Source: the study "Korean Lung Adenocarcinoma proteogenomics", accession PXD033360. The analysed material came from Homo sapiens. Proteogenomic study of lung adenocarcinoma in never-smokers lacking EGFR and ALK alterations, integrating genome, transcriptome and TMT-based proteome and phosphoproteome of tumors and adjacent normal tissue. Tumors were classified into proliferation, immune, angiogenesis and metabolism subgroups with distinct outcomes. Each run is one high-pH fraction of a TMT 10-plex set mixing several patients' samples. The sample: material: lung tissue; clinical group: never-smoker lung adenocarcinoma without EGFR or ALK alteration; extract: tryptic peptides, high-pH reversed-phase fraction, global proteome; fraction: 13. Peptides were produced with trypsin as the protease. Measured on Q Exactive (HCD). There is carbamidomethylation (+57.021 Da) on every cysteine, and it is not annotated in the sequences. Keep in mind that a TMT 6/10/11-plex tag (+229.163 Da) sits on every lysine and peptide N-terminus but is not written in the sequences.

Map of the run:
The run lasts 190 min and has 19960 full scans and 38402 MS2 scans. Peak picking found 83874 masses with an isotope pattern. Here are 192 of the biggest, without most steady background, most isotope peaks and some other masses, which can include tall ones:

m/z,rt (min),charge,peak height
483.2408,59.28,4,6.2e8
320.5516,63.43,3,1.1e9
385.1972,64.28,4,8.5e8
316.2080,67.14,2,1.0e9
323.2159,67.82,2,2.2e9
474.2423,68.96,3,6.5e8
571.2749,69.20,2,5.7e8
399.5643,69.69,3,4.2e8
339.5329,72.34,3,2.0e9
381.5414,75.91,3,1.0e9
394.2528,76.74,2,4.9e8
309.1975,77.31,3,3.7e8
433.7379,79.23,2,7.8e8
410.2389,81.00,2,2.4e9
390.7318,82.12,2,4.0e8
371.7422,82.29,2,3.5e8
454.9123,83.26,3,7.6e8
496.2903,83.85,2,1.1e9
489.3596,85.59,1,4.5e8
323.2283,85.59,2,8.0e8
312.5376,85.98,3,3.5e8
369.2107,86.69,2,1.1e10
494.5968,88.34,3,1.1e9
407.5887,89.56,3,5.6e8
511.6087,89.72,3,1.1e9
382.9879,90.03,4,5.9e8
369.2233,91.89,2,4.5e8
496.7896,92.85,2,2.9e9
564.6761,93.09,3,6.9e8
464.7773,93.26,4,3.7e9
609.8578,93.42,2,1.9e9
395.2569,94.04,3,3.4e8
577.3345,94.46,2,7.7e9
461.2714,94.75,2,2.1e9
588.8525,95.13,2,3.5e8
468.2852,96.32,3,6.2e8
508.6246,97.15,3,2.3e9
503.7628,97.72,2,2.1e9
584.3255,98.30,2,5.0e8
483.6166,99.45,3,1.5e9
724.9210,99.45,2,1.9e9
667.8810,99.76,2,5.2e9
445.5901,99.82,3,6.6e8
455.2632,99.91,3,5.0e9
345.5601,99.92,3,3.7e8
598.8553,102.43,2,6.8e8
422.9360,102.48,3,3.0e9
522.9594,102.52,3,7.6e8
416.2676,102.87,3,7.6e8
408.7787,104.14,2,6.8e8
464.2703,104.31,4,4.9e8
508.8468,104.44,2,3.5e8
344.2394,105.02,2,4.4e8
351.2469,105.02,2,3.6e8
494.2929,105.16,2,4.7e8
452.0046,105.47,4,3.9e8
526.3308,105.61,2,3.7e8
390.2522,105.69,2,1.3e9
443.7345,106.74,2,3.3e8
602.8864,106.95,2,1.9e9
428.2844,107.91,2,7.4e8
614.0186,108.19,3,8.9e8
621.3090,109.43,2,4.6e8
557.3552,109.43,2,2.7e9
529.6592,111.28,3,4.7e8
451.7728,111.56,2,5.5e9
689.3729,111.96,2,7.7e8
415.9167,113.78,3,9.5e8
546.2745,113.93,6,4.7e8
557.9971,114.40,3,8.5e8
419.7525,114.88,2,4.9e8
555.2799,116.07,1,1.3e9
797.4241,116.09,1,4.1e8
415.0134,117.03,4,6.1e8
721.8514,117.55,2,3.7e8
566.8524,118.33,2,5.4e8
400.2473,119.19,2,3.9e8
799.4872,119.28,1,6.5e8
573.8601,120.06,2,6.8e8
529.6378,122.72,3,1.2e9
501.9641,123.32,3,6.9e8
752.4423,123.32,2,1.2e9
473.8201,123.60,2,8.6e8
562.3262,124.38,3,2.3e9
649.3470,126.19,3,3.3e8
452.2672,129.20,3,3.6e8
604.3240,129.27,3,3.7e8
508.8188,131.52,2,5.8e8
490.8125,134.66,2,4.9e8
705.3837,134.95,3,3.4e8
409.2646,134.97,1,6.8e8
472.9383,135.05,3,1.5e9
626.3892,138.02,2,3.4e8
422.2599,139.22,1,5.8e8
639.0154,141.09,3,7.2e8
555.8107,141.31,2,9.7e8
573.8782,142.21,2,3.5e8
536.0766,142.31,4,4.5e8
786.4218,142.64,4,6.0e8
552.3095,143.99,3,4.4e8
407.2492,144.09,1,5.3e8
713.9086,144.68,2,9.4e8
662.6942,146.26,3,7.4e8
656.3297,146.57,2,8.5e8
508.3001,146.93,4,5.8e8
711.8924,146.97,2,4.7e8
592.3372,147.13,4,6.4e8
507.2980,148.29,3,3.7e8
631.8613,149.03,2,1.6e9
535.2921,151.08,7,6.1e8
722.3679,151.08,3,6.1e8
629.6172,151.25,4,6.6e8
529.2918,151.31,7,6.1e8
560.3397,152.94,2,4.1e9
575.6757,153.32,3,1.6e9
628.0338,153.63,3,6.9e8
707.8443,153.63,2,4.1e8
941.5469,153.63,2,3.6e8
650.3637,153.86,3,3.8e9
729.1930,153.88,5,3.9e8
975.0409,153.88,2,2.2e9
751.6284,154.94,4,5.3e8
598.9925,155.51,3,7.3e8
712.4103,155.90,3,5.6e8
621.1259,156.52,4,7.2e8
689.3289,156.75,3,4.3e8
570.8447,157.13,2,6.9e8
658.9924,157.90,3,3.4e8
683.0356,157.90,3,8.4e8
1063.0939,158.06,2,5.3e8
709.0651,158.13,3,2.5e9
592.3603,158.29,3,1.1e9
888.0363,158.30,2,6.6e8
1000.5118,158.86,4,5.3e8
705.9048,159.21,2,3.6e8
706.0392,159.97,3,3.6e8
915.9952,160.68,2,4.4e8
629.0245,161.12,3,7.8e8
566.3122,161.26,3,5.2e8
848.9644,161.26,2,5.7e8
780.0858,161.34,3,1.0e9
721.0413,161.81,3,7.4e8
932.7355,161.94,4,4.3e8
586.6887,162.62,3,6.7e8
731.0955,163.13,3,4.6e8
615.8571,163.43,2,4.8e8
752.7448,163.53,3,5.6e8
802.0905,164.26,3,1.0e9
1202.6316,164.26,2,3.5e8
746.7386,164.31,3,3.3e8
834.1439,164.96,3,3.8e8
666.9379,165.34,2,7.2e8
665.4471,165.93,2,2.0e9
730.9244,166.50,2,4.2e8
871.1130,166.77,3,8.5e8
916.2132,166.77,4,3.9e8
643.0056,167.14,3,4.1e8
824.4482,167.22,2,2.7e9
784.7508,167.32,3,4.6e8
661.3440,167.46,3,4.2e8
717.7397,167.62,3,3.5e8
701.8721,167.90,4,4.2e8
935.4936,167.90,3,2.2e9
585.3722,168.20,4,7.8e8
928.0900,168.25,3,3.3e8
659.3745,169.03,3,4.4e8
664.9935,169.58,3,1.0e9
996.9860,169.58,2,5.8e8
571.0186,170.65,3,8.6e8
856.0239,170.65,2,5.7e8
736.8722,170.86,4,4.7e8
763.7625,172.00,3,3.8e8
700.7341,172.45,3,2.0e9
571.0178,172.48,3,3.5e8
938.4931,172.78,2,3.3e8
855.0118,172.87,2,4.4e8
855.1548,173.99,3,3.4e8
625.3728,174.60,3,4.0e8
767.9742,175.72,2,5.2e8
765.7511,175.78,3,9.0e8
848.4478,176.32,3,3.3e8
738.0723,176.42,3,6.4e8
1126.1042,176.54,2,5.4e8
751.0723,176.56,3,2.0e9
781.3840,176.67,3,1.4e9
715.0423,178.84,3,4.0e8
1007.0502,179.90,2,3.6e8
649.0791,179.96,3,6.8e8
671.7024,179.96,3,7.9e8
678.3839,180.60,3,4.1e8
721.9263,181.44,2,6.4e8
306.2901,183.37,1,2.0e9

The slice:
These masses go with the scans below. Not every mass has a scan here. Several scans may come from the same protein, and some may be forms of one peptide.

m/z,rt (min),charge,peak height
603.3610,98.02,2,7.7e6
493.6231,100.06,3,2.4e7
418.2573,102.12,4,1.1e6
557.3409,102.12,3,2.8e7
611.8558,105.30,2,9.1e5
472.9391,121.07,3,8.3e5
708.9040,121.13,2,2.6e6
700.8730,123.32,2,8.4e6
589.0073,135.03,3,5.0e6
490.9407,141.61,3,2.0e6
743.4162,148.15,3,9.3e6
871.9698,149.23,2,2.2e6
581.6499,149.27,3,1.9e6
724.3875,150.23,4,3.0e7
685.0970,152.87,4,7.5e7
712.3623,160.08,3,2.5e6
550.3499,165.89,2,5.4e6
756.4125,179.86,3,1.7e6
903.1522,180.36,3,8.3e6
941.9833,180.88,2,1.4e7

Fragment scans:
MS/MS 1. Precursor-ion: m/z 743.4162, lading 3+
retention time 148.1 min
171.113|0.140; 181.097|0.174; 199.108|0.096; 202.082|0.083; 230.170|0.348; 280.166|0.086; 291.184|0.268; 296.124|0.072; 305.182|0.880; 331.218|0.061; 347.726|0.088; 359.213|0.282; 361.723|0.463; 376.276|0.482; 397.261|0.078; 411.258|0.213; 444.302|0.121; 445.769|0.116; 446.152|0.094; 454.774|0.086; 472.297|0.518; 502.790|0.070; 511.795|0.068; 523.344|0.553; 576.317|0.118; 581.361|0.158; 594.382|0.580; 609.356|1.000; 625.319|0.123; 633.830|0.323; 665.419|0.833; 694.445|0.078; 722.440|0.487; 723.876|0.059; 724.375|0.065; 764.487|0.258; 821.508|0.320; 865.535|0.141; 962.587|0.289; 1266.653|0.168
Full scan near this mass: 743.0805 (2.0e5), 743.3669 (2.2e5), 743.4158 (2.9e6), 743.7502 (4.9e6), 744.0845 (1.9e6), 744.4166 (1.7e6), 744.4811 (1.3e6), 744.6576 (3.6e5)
Marked peaks:
- y1 +K, 376.276
- y2 +F, 523.344
- y3 +A, 594.382
- y4 +A, 665.419
- y5 +V, 764.487
- y6 +T, 865.535
- y7 +P, 962.587
- b1 +E, 359.213
- b2 +I, 472.297
- b3 +H, 609.356
- b3^2, 305.182
- b4 +L, 722.440
- b4^2, 361.723
- b5 +V, 821.508
- b5^2, 411.258
- b6^2 +S, 454.774
- b7^2 +N, 511.795
- b8^2 +E, 576.317
- b9 +D, 1266.653
- b9^2, 633.830
- b6-H2O^2, 445.769
- b7-H2O^2, 502.790
- b9-NH3^2, 625.319
- b11-H2O^2, 723.876
- a1, 331.218
- a2, 444.302
- a3, 581.361
- a4, 694.445
- internal VA, 171.113
- internal PT-H2O, 181.097
- internal PT, 199.108
- internal SN, 202.082
- internal SNED, 446.152
- tag ion, 230.170
- b11-H2O^2+i, 724.375
Candidates, best first:
* EIHLVSNEDPTVAAFK	very strong, 99%
From: Protein mono-ADP-ribosyltransferase PARP9 (PARP9, Q8IXQ6)

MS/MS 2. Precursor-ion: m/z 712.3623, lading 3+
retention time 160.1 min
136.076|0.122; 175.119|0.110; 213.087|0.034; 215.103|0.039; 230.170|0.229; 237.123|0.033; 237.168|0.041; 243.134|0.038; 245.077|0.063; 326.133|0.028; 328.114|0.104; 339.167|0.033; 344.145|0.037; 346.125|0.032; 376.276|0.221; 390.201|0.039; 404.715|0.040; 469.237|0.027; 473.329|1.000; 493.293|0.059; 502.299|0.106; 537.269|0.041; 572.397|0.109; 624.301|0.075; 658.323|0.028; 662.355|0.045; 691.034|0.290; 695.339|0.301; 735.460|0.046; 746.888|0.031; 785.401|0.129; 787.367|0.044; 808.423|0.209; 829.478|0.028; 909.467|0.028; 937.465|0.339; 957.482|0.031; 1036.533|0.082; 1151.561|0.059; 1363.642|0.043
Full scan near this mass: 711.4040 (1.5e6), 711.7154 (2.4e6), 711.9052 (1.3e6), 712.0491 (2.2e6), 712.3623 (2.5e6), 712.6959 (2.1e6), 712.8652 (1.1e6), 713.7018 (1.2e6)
Marked peaks:
- y1 +R, 175.119
- y4 +VVE, 502.299
- y7 +VLD, 829.478
- y8^2 +R, 493.293
- b4-CH4SO, 658.323
- b5-CH4SO, 787.367
- precursor-CH4SO^3, 691.034
- tag ion, 230.170
Candidates, best first:
* M[Oxidation]ESEELADRVLDVVER	strong, 90%
From: Ectonucleoside triphosphate diphosphohydrolase 1 (ENTPD1, P49961)

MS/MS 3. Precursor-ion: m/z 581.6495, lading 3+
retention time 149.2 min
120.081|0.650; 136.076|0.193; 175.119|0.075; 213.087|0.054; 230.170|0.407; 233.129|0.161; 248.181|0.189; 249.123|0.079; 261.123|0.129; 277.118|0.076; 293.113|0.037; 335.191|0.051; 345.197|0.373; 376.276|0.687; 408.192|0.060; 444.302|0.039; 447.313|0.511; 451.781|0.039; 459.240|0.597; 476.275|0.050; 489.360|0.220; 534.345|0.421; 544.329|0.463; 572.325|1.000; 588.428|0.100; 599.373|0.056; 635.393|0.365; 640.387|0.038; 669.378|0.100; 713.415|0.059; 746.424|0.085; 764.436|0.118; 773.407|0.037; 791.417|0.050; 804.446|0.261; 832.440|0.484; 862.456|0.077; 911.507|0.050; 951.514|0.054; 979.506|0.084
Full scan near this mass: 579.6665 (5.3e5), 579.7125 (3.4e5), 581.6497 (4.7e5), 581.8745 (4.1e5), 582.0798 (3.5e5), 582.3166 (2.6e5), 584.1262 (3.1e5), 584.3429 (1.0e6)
Marked peaks:
- y1 +K, 376.276
- y2 +A, 447.313
- y3 +S, 534.345
- y4 +T, 635.393
- y5 +E, 764.436
- y6 +F, 911.507
- b1 +N[Deamidated], 345.197
- b2 +N, 459.240
- b3 +I, 572.325
- b4 +P, 669.378
- b5 +Y, 832.440
- b6 +F, 979.506
- y5-H2O, 746.424
- a3, 544.329
- a5, 804.446
- a6, 951.514
- internal PY-CO, 233.129
- internal FE-CO, 249.123
- internal PY, 261.123
- internal FE, 277.118
- internal PYF, 408.192
- imm. F, 120.081
- imm. Y, 136.076
- tag ion, 230.170
Candidates, best first:
* N[Deamidated]NIPYFETSAK	very strong, 98%
From: Ras-related protein Rab-7a (RAB7A, P51149)

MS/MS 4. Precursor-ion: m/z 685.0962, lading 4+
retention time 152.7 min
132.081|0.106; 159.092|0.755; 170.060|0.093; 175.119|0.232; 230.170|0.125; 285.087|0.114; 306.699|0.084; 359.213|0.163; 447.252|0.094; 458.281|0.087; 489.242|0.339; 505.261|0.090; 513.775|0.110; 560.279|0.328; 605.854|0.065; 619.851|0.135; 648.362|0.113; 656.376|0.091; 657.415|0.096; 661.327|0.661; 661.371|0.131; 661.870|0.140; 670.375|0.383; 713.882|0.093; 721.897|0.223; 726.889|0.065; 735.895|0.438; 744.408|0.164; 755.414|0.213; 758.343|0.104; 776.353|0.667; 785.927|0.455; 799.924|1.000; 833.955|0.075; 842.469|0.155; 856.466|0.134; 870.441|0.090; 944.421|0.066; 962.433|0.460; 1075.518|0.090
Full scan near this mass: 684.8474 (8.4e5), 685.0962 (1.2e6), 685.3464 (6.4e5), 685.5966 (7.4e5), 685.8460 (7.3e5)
Marked peaks:
- y1 +R, 175.119
- y4 +GQE, 489.242
- y5 +A, 560.279
- y6 +T, 661.327
- y7 +D, 776.353
- y8 +W, 962.433
- y9 +I, 1075.518
- b1 +E, 359.213
- b2 +V, 458.281
- y7-H2O, 758.343
- y8-H2O, 944.421
- b5-CH4SO, 755.414
- b6-CH4SO, 870.441
- imm. W, 159.092
- tag ion, 230.170
Candidates, best first:
* EVM[Oxidation]VDDRLVTMQIWDTAGQER	weak, 55%
* EVMVDDRLVTM[Oxidation]QIWDTAGQER	very weak, 35%
Localization is not certain.
From: Ras-related protein Rab-7a (RAB7A, P51149)

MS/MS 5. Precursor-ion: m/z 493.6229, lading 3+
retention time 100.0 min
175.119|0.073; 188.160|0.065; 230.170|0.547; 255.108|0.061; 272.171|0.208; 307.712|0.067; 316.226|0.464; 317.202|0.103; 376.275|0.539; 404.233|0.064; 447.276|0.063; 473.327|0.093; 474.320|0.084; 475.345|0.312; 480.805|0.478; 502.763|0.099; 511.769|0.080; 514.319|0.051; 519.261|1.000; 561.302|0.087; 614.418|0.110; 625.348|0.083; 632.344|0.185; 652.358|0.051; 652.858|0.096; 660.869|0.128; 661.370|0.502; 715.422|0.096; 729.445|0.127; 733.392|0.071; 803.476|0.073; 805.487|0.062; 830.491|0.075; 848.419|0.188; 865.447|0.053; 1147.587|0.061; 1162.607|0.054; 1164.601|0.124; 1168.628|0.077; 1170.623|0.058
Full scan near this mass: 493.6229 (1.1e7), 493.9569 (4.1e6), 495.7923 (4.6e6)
Marked peaks:
- y1 +K, 376.275
- y2 +V, 475.345
- y3^2 +R, 316.226
- y6^2 +LTD, 480.805
- b1 +S, 317.202
- b2 +S, 404.233
- b3 +D, 519.261
- b4 +L, 632.344
- b5 +T, 733.392
- b6 +D, 848.419
- b7^2 +R, 502.763
- y3-NH3, 614.418
- y3-NH3^2, 307.712
- y4-NH3, 729.445
- y5-NH3, 830.491
- tag ion, 230.170
Candidates, best first:
* SSDLTDRVK	very strong, 99%
From: Aquaporin-1 (AQP1, P29972)

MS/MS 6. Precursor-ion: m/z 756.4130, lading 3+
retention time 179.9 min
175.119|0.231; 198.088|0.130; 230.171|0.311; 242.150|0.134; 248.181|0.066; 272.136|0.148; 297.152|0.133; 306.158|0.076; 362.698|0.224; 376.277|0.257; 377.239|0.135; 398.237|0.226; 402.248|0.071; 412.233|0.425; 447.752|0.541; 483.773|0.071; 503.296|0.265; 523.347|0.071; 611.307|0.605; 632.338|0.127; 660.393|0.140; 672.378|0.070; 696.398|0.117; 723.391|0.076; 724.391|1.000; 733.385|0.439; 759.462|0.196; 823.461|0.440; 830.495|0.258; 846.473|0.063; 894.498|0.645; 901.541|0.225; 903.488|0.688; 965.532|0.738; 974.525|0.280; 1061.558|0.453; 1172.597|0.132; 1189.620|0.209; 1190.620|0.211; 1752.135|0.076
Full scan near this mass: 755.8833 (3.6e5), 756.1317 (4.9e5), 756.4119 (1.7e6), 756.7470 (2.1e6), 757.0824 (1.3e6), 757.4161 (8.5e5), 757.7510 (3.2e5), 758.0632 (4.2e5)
Marked peaks:
- y1 +R, 175.119
- y3 +LN, 402.248
- y4 +T, 503.296
- y5 +E, 632.338
- y6 +T, 733.385
- y7 +L, 846.473
- y8 +G, 903.488
- y9 +A, 974.525
- y10 +S, 1061.558
- y11 +Q, 1189.620
- b1 +F, 377.239
- b3 +SM[Oxidation], 611.307
- b4 +L, 724.391
- b5 +V, 823.461
- b6 +A, 894.498
- b7 +A, 965.532
- y2-NH3, 272.136
- y11-NH3, 1172.597
- b4-CH4SO, 660.393
- b5-CH4SO, 759.462
- b6-CH4SO, 830.495
- b7-CH4SO, 901.541
- a4, 696.398
- internal IQ, 242.150
- tag ion, 230.171
- y11+i, 1190.620
Candidates, best first:
* FSM[Oxidation]LVAAIQSAGLTETLNR	very strong, 99%
From: Transforming growth factor-beta-induced protein ig-h3 (TGFBI, Q15582)

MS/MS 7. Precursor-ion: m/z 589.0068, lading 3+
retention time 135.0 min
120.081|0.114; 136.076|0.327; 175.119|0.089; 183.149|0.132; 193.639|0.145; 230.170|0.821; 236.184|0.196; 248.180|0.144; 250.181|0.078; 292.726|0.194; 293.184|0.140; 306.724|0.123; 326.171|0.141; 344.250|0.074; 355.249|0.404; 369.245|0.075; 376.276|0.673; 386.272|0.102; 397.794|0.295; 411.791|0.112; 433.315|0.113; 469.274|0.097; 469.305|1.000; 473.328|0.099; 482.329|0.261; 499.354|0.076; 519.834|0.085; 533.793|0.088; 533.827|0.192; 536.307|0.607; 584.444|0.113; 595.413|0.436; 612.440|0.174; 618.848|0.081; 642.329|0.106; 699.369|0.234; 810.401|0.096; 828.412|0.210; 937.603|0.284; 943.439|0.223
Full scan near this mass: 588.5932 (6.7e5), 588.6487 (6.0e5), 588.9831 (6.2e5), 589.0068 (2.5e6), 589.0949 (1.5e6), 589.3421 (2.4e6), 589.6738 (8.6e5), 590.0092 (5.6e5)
Marked peaks:
- y1 +K, 376.276
- y2 +C, 536.307
- y3 +Y, 699.369
- y4 +E, 828.412
- y5 +D, 943.439
- b1 +R, 386.272
- b1^2, 193.639
- b2 +L, 499.354
- b2^2, 250.181
- b3 +I, 612.440
- b3^2, 306.724
- b4^2 +P, 355.249
- b5^2 +I, 411.791
- b6 +D, 937.603
- b6^2, 469.305
- b7^2 +E, 533.827
- y4-H2O, 810.401
- b2-NH3, 482.329
- b3-NH3, 595.413
- a3, 584.444
- internal PID, 326.171
- imm. Y, 136.076
- tag ion, 230.170
Candidates, best first:
* RLIPIDEYCK	very strong, 99%
From: SH3 and PX domain-containing protein 2B (SH3PXD2B, A1X283)

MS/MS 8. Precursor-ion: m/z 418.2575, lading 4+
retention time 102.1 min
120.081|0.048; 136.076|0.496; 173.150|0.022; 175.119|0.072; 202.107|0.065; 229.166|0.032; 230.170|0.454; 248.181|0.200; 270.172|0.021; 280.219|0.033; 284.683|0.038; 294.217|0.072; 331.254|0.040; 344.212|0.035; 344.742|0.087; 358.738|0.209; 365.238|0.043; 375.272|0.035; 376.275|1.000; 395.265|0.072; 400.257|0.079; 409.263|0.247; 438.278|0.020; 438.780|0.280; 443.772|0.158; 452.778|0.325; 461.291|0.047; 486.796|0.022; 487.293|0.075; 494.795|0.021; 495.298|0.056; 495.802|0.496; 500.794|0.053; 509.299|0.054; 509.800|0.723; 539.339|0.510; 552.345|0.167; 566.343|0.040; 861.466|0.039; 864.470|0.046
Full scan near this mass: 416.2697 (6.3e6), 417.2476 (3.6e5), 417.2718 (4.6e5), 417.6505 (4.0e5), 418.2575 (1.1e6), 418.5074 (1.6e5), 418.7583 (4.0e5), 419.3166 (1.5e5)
Marked peaks:
- y1 +K, 376.275
- y2 +Y, 539.339
- y2^2, 270.172
- b1^2 +K, 294.217
- b2^2 +E, 358.738
- b3^2 +T, 409.263
- b4^2 +S, 452.778
- b5^2 +N, 509.800
- b6^2 +L, 566.343
- b3-H2O^2, 400.257
- b4-H2O^2, 443.772
- b5-H2O^2, 500.794
- imm. Y, 136.076
- tag ion, 230.170
Candidates, best first:
* KETSNLYK	very strong, 99%
From: Protein NipSnap homolog 2 (NIPSNAP2, O75323) (or a close relative)

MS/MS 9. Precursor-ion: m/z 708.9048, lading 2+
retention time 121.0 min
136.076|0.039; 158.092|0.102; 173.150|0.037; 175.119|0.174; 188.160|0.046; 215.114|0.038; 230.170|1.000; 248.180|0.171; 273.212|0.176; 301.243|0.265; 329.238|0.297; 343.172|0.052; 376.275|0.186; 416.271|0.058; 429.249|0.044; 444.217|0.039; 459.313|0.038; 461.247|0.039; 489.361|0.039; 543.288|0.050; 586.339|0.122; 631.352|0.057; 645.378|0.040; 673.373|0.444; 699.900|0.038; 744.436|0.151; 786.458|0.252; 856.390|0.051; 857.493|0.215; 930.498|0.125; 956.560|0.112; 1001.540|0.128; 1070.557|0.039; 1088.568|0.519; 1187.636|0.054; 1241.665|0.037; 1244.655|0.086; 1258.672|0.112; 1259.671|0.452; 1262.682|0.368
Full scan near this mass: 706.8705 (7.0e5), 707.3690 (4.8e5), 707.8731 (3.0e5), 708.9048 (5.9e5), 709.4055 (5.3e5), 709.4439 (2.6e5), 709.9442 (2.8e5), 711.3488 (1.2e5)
Marked peaks:
- y1 +R, 175.119
- y5, 461.247
- y7 +AV, 631.352
- y8 +I, 744.436
- y10 +GE, 930.498
- y11 +A, 1001.540
- y12 +S, 1088.568
- b1 +V, 329.238
- b2 +S, 416.271
- b5 +AGE, 673.373
- b6 +I, 786.458
- b7 +A, 857.493
- b8 +V, 956.560
- y1-NH3, 158.092
- y2-NH3, 215.114
- y4-NH3, 343.172
- y5-NH3, 444.217
- y6-NH3, 543.288
- y12-H2O, 1070.557
- a1, 301.243
- a3, 459.313
- a5, 645.378
- precursor-H2O^2, 699.900
- tag ion, 230.170
Candidates, best first:
* VSAGEIAVTGAGR	very strong, 99%
From: Protein mono-ADP-ribosyltransferase PARP9 (PARP9, Q8IXQ6)

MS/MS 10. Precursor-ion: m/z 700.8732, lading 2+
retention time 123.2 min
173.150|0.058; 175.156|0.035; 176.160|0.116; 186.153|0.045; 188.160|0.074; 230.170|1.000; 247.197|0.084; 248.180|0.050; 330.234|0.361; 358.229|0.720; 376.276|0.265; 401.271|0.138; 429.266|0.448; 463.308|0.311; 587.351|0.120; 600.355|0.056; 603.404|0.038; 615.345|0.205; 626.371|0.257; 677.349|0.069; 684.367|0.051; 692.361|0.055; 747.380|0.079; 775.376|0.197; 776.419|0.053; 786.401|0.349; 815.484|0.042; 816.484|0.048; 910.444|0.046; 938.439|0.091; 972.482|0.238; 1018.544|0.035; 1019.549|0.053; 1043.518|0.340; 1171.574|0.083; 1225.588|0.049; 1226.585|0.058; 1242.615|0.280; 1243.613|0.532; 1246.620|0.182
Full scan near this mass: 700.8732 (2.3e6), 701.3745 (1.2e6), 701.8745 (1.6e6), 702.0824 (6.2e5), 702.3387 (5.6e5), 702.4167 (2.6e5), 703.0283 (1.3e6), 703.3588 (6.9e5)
Marked peaks:
- y1 +K, 376.276
- y2 +S, 463.308
- y3 +Y, 626.371
- y4 +C, 786.401
- y5 +W, 972.482
- y6 +A, 1043.518
- b1 +Q, 358.229
- b2 +A, 429.266
- b3 +W, 615.345
- b4 +C, 775.376
- b5 +Y, 938.439
- a1, 330.234
- a2, 401.271
- a3, 587.351
- a4, 747.380
- a5, 910.444
- precursor-NH3^2, 692.361
- tag ion, 230.170
Candidates, best first:
* QAWCYSK	very strong, 99%
From: Ras-related protein Rab-7a (RAB7A, P51149)

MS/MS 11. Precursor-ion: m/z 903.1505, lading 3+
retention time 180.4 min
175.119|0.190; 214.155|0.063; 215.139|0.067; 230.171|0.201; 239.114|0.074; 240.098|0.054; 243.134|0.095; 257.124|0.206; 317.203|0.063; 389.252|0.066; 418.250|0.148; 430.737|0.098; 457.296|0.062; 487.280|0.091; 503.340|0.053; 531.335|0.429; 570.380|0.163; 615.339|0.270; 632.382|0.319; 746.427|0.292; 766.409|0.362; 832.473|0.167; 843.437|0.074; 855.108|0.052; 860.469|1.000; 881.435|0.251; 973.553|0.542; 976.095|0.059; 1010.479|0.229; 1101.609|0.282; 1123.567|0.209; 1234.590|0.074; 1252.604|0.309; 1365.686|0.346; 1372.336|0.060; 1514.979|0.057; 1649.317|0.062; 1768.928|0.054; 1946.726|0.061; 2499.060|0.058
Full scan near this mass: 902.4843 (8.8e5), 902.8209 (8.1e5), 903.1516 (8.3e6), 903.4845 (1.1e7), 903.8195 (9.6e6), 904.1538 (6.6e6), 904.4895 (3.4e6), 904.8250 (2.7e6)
Marked peaks:
- y1 +R, 175.119
- y3 +TL, 389.252
- y6 +TFE, 766.409
- y7 +D, 881.435
- y8 +E, 1010.479
- y9 +I, 1123.567
- y10 +E, 1252.604
- y11 +I, 1365.686
- b1 +S, 317.203
- b2 +T, 418.250
- b3 +I, 531.335
- b4 +T, 632.382
- b5 +N, 746.427
- b6 +N, 860.469
- b7 +I, 973.553
- b8 +Q, 1101.609
- y10-H2O, 1234.590
- b6-NH3, 843.437
- a3, 503.340
- a6, 832.473
- internal TI, 215.139
- internal IE, 243.134
- internal QQ, 257.124
- tag ion, 230.171
Candidates, best first:
* STITNNIQQIIEIEDTFETLR	very strong, 99%
From: Transforming growth factor-beta-induced protein ig-h3 (TGFBI, Q15582)

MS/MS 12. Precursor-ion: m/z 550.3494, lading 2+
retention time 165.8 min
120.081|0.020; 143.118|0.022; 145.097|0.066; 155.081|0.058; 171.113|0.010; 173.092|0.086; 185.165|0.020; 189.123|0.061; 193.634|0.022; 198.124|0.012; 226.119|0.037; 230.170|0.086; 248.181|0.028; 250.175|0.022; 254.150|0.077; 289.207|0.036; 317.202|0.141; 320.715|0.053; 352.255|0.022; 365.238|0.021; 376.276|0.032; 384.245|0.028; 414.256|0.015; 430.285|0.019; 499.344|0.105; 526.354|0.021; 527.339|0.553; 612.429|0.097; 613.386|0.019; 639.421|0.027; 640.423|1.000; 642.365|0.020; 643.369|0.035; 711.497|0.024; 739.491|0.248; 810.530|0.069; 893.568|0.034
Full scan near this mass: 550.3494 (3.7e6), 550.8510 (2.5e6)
Marked peaks:
- y2 +AV, 189.123
- b1 +S, 317.202
- b2 +P, 414.256
- b3 +I, 527.339
- b4 +L, 640.423
- b5 +V, 739.491
- b6 +A, 810.530
- y2-H2O, 171.113
- b7-H2O, 893.568
- a1, 289.207
- a3, 499.344
- a4, 612.429
- a5, 711.497
- internal AT-CO, 145.097
- internal AT-H2O, 155.081
- internal AT, 173.092
- tag ion, 230.170
Candidates, best first:
* SPILVATAV	very strong, 99%
From: ATP-dependent RNA helicase DDX3X (DDX3X, O00571) (or a close relative)

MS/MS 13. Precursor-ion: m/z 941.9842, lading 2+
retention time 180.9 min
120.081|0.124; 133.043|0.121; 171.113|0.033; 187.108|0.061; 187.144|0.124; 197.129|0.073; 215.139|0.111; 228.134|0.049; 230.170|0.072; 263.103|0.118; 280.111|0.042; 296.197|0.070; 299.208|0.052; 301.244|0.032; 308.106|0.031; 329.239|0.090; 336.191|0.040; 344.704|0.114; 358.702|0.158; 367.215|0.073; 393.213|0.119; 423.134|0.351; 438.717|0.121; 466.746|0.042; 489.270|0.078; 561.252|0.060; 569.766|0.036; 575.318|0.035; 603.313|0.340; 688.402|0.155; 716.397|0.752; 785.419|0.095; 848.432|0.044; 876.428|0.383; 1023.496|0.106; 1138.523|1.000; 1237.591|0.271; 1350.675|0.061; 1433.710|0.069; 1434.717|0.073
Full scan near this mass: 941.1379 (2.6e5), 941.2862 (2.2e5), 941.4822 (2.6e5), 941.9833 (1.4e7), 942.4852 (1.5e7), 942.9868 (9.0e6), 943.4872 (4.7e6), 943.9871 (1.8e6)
Marked peaks:
- b1 +V, 329.239
- b2 +C, 489.270
- b3 +N, 603.313
- b4 +I, 716.397
- b5 +C, 876.428
- b6 +F, 1023.496
- b7 +D, 1138.523
- b8 +V, 1237.591
- b9 +L, 1350.675
- y2-H2O, 187.108
- b10-H2O, 1433.710
- a1, 301.244
- a3, 575.318
- a4, 688.402
- a5, 848.432
- internal LG, 171.113
- internal LT-CO, 187.144
- internal LT-H2O, 197.129
- internal LT, 215.139
- internal NI, 228.134
- internal FD, 263.103
- internal CF-CO, 280.111
- internal CF, 308.106
- internal CFD, 423.134
- imm. F, 120.081
- imm. C(cam), 133.043
- tag ion, 230.170
- b10-H2O+i, 1434.717
Candidates, best first:
* VCNICFDVLTLGGVS	very strong, 99%
From: Rabankyrin-5 (ANKFY1, Q9P2R3)

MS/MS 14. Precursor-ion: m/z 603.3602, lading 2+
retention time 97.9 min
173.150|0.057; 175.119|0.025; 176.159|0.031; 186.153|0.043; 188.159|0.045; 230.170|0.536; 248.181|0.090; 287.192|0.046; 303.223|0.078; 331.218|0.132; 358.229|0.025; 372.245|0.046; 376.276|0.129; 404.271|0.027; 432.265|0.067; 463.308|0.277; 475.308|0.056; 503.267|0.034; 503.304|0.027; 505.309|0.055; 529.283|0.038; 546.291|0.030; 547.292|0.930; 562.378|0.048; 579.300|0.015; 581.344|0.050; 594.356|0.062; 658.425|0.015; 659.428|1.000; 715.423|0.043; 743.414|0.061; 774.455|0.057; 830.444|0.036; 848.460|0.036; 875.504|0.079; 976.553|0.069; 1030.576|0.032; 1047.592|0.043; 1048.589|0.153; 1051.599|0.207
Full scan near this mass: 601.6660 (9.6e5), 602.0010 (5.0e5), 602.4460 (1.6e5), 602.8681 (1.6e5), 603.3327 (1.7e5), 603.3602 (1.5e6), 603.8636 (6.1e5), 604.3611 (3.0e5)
Marked peaks:
- y1 +K, 376.276
- y2 +S, 463.308
- y3 +V, 562.378
- y4 +P, 659.428
- y5 +D, 774.455
- y6 +T, 875.504
- b1 +T, 331.218
- b2 +T, 432.265
- b3 +D, 547.292
- b5 +PV, 743.414
- b6 +S, 830.444
- b3-H2O, 529.283
- a1, 303.223
- a2, 404.271
- a5, 715.423
- precursor-H2O^2, 594.356
- tag ion, 230.170
Candidates, best first:
* TTDPVSK	very strong, 99%
From: SH3 and PX domain-containing protein 2B (SH3PXD2B, A1X283)

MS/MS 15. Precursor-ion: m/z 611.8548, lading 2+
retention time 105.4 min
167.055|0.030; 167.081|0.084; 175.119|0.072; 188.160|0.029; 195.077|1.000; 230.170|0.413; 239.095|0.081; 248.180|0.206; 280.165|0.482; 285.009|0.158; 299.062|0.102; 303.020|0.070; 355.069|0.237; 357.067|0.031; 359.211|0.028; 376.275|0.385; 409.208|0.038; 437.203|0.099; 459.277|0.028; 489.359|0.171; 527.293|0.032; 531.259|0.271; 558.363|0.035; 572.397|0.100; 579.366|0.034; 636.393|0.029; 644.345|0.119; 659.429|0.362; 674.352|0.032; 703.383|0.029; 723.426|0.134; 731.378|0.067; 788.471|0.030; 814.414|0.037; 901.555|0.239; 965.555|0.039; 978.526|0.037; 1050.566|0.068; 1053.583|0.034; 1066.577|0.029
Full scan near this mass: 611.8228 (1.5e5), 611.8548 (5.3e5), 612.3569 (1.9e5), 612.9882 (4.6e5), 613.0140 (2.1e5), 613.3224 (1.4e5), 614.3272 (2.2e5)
Marked peaks: no assignments
Candidates, best first: unassigned

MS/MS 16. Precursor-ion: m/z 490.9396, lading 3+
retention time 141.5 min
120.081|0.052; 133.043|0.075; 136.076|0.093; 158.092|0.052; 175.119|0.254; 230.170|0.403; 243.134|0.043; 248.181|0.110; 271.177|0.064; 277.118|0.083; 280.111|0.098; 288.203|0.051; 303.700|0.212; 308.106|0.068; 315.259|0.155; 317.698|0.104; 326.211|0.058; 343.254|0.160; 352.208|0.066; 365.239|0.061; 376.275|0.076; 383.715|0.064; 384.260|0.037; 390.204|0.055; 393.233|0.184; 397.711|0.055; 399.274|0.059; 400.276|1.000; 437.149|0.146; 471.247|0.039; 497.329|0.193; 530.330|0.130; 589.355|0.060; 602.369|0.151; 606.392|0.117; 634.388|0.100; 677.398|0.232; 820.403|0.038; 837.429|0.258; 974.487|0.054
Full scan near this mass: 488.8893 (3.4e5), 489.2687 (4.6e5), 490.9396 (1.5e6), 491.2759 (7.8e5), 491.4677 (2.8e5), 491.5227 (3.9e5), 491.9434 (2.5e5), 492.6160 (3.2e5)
Marked peaks:
- y1 +R, 175.119
- y2 +L, 288.203
- y4 +EL, 530.330
- y5 +F, 677.398
- y6 +C, 837.429
- y7 +H, 974.487
- b1 +I, 343.254
- b2 +G, 400.276
- b3 +P, 497.329
- b4 +H, 634.388
- b4^2, 317.698
- b5^2 +C, 397.711
- b6^2 +F, 471.247
- y1-NH3, 158.092
- y2-NH3, 271.177
- y3-NH3, 384.260
- y6-NH3, 820.403
- a1, 315.259
- a4, 606.392
- internal EL, 243.134
- internal FE, 277.118
- internal CF-CO, 280.111
- internal CF, 308.106
- internal FEL, 390.204
- internal CFE, 437.149
- imm. F, 120.081
- imm. C(cam), 133.043
- tag ion, 230.170
Candidates, best first:
* IGPHCFELLR	very strong, 99%
From: Ribosomal protein S6 kinase beta-2 (RPS6KB2, Q9UBS0)

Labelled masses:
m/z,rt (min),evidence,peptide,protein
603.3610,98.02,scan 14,TTDPVSK,SH3PXD2B
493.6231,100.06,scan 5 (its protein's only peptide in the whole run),SSDLTDRVK,AQP1 (rests on one peptide)
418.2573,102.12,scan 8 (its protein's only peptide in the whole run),KETSNLYK,NIPSNAP2 (or a close relative) (rests on one peptide)
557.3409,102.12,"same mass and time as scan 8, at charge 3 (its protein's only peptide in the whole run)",KETSNLYK,NIPSNAP2 (or a close relative) (rests on one peptide)
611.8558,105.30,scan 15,unassigned,-
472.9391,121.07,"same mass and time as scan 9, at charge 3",VSAGEIAVTGAGR,PARP9
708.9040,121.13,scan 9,VSAGEIAVTGAGR,PARP9
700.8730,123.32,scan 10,QAWCYSK,RAB7A
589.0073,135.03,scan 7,RLIPIDEYCK,SH3PXD2B
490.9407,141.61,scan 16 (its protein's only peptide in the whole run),IGPHCFELLR,RPS6KB2 (rests on one peptide)
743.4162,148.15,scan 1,EIHLVSNEDPTVAAFK,PARP9
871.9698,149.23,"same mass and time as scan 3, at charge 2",N[Deamidated]NIPYFETSAK,RAB7A
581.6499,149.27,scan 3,N[Deamidated]NIPYFETSAK,RAB7A
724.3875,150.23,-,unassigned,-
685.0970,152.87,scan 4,EVM[Oxidation]VDDRLVTMQIWDTAGQER (site uncertain),RAB7A
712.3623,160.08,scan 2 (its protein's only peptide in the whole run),M[Oxidation]ESEELADRVLDVVER,ENTPD1 (rests on one peptide)
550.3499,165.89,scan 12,SPILVATAV,DDX3X (or a close relative)
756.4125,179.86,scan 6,FSM[Oxidation]LVAAIQSAGLTETLNR,TGFBI
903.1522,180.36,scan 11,STITNNIQQIIEIEDTFETLR,TGFBI
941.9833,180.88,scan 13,VCNICFDVLTLGGVS,ANKFY1

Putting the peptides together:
- Scans 1 and 9: 2 peptides of Protein mono-ADP-ribosyltransferase PARP9 (PARP9, Q8IXQ6). These scans cover residues 175-187 and 274-289 of its 854 residues.
- Scans 3, 4 and 10: 3 peptides of Ras-related protein Rab-7a (RAB7A, P51149). These scans cover residues 49-69 and 140-157 of its 207 residues.
- Scans 6 and 11: 2 peptides of Transforming growth factor-beta-induced protein ig-h3 (TGFBI, Q15582). These scans cover residues 237-257 and 515-533 of its 683 residues.
- Scans 7 and 14: 2 peptides of SH3 and PX domain-containing protein 2B (SH3PXD2B, A1X283). These scans cover residues 94-103 and 735-741 of its 911 residues.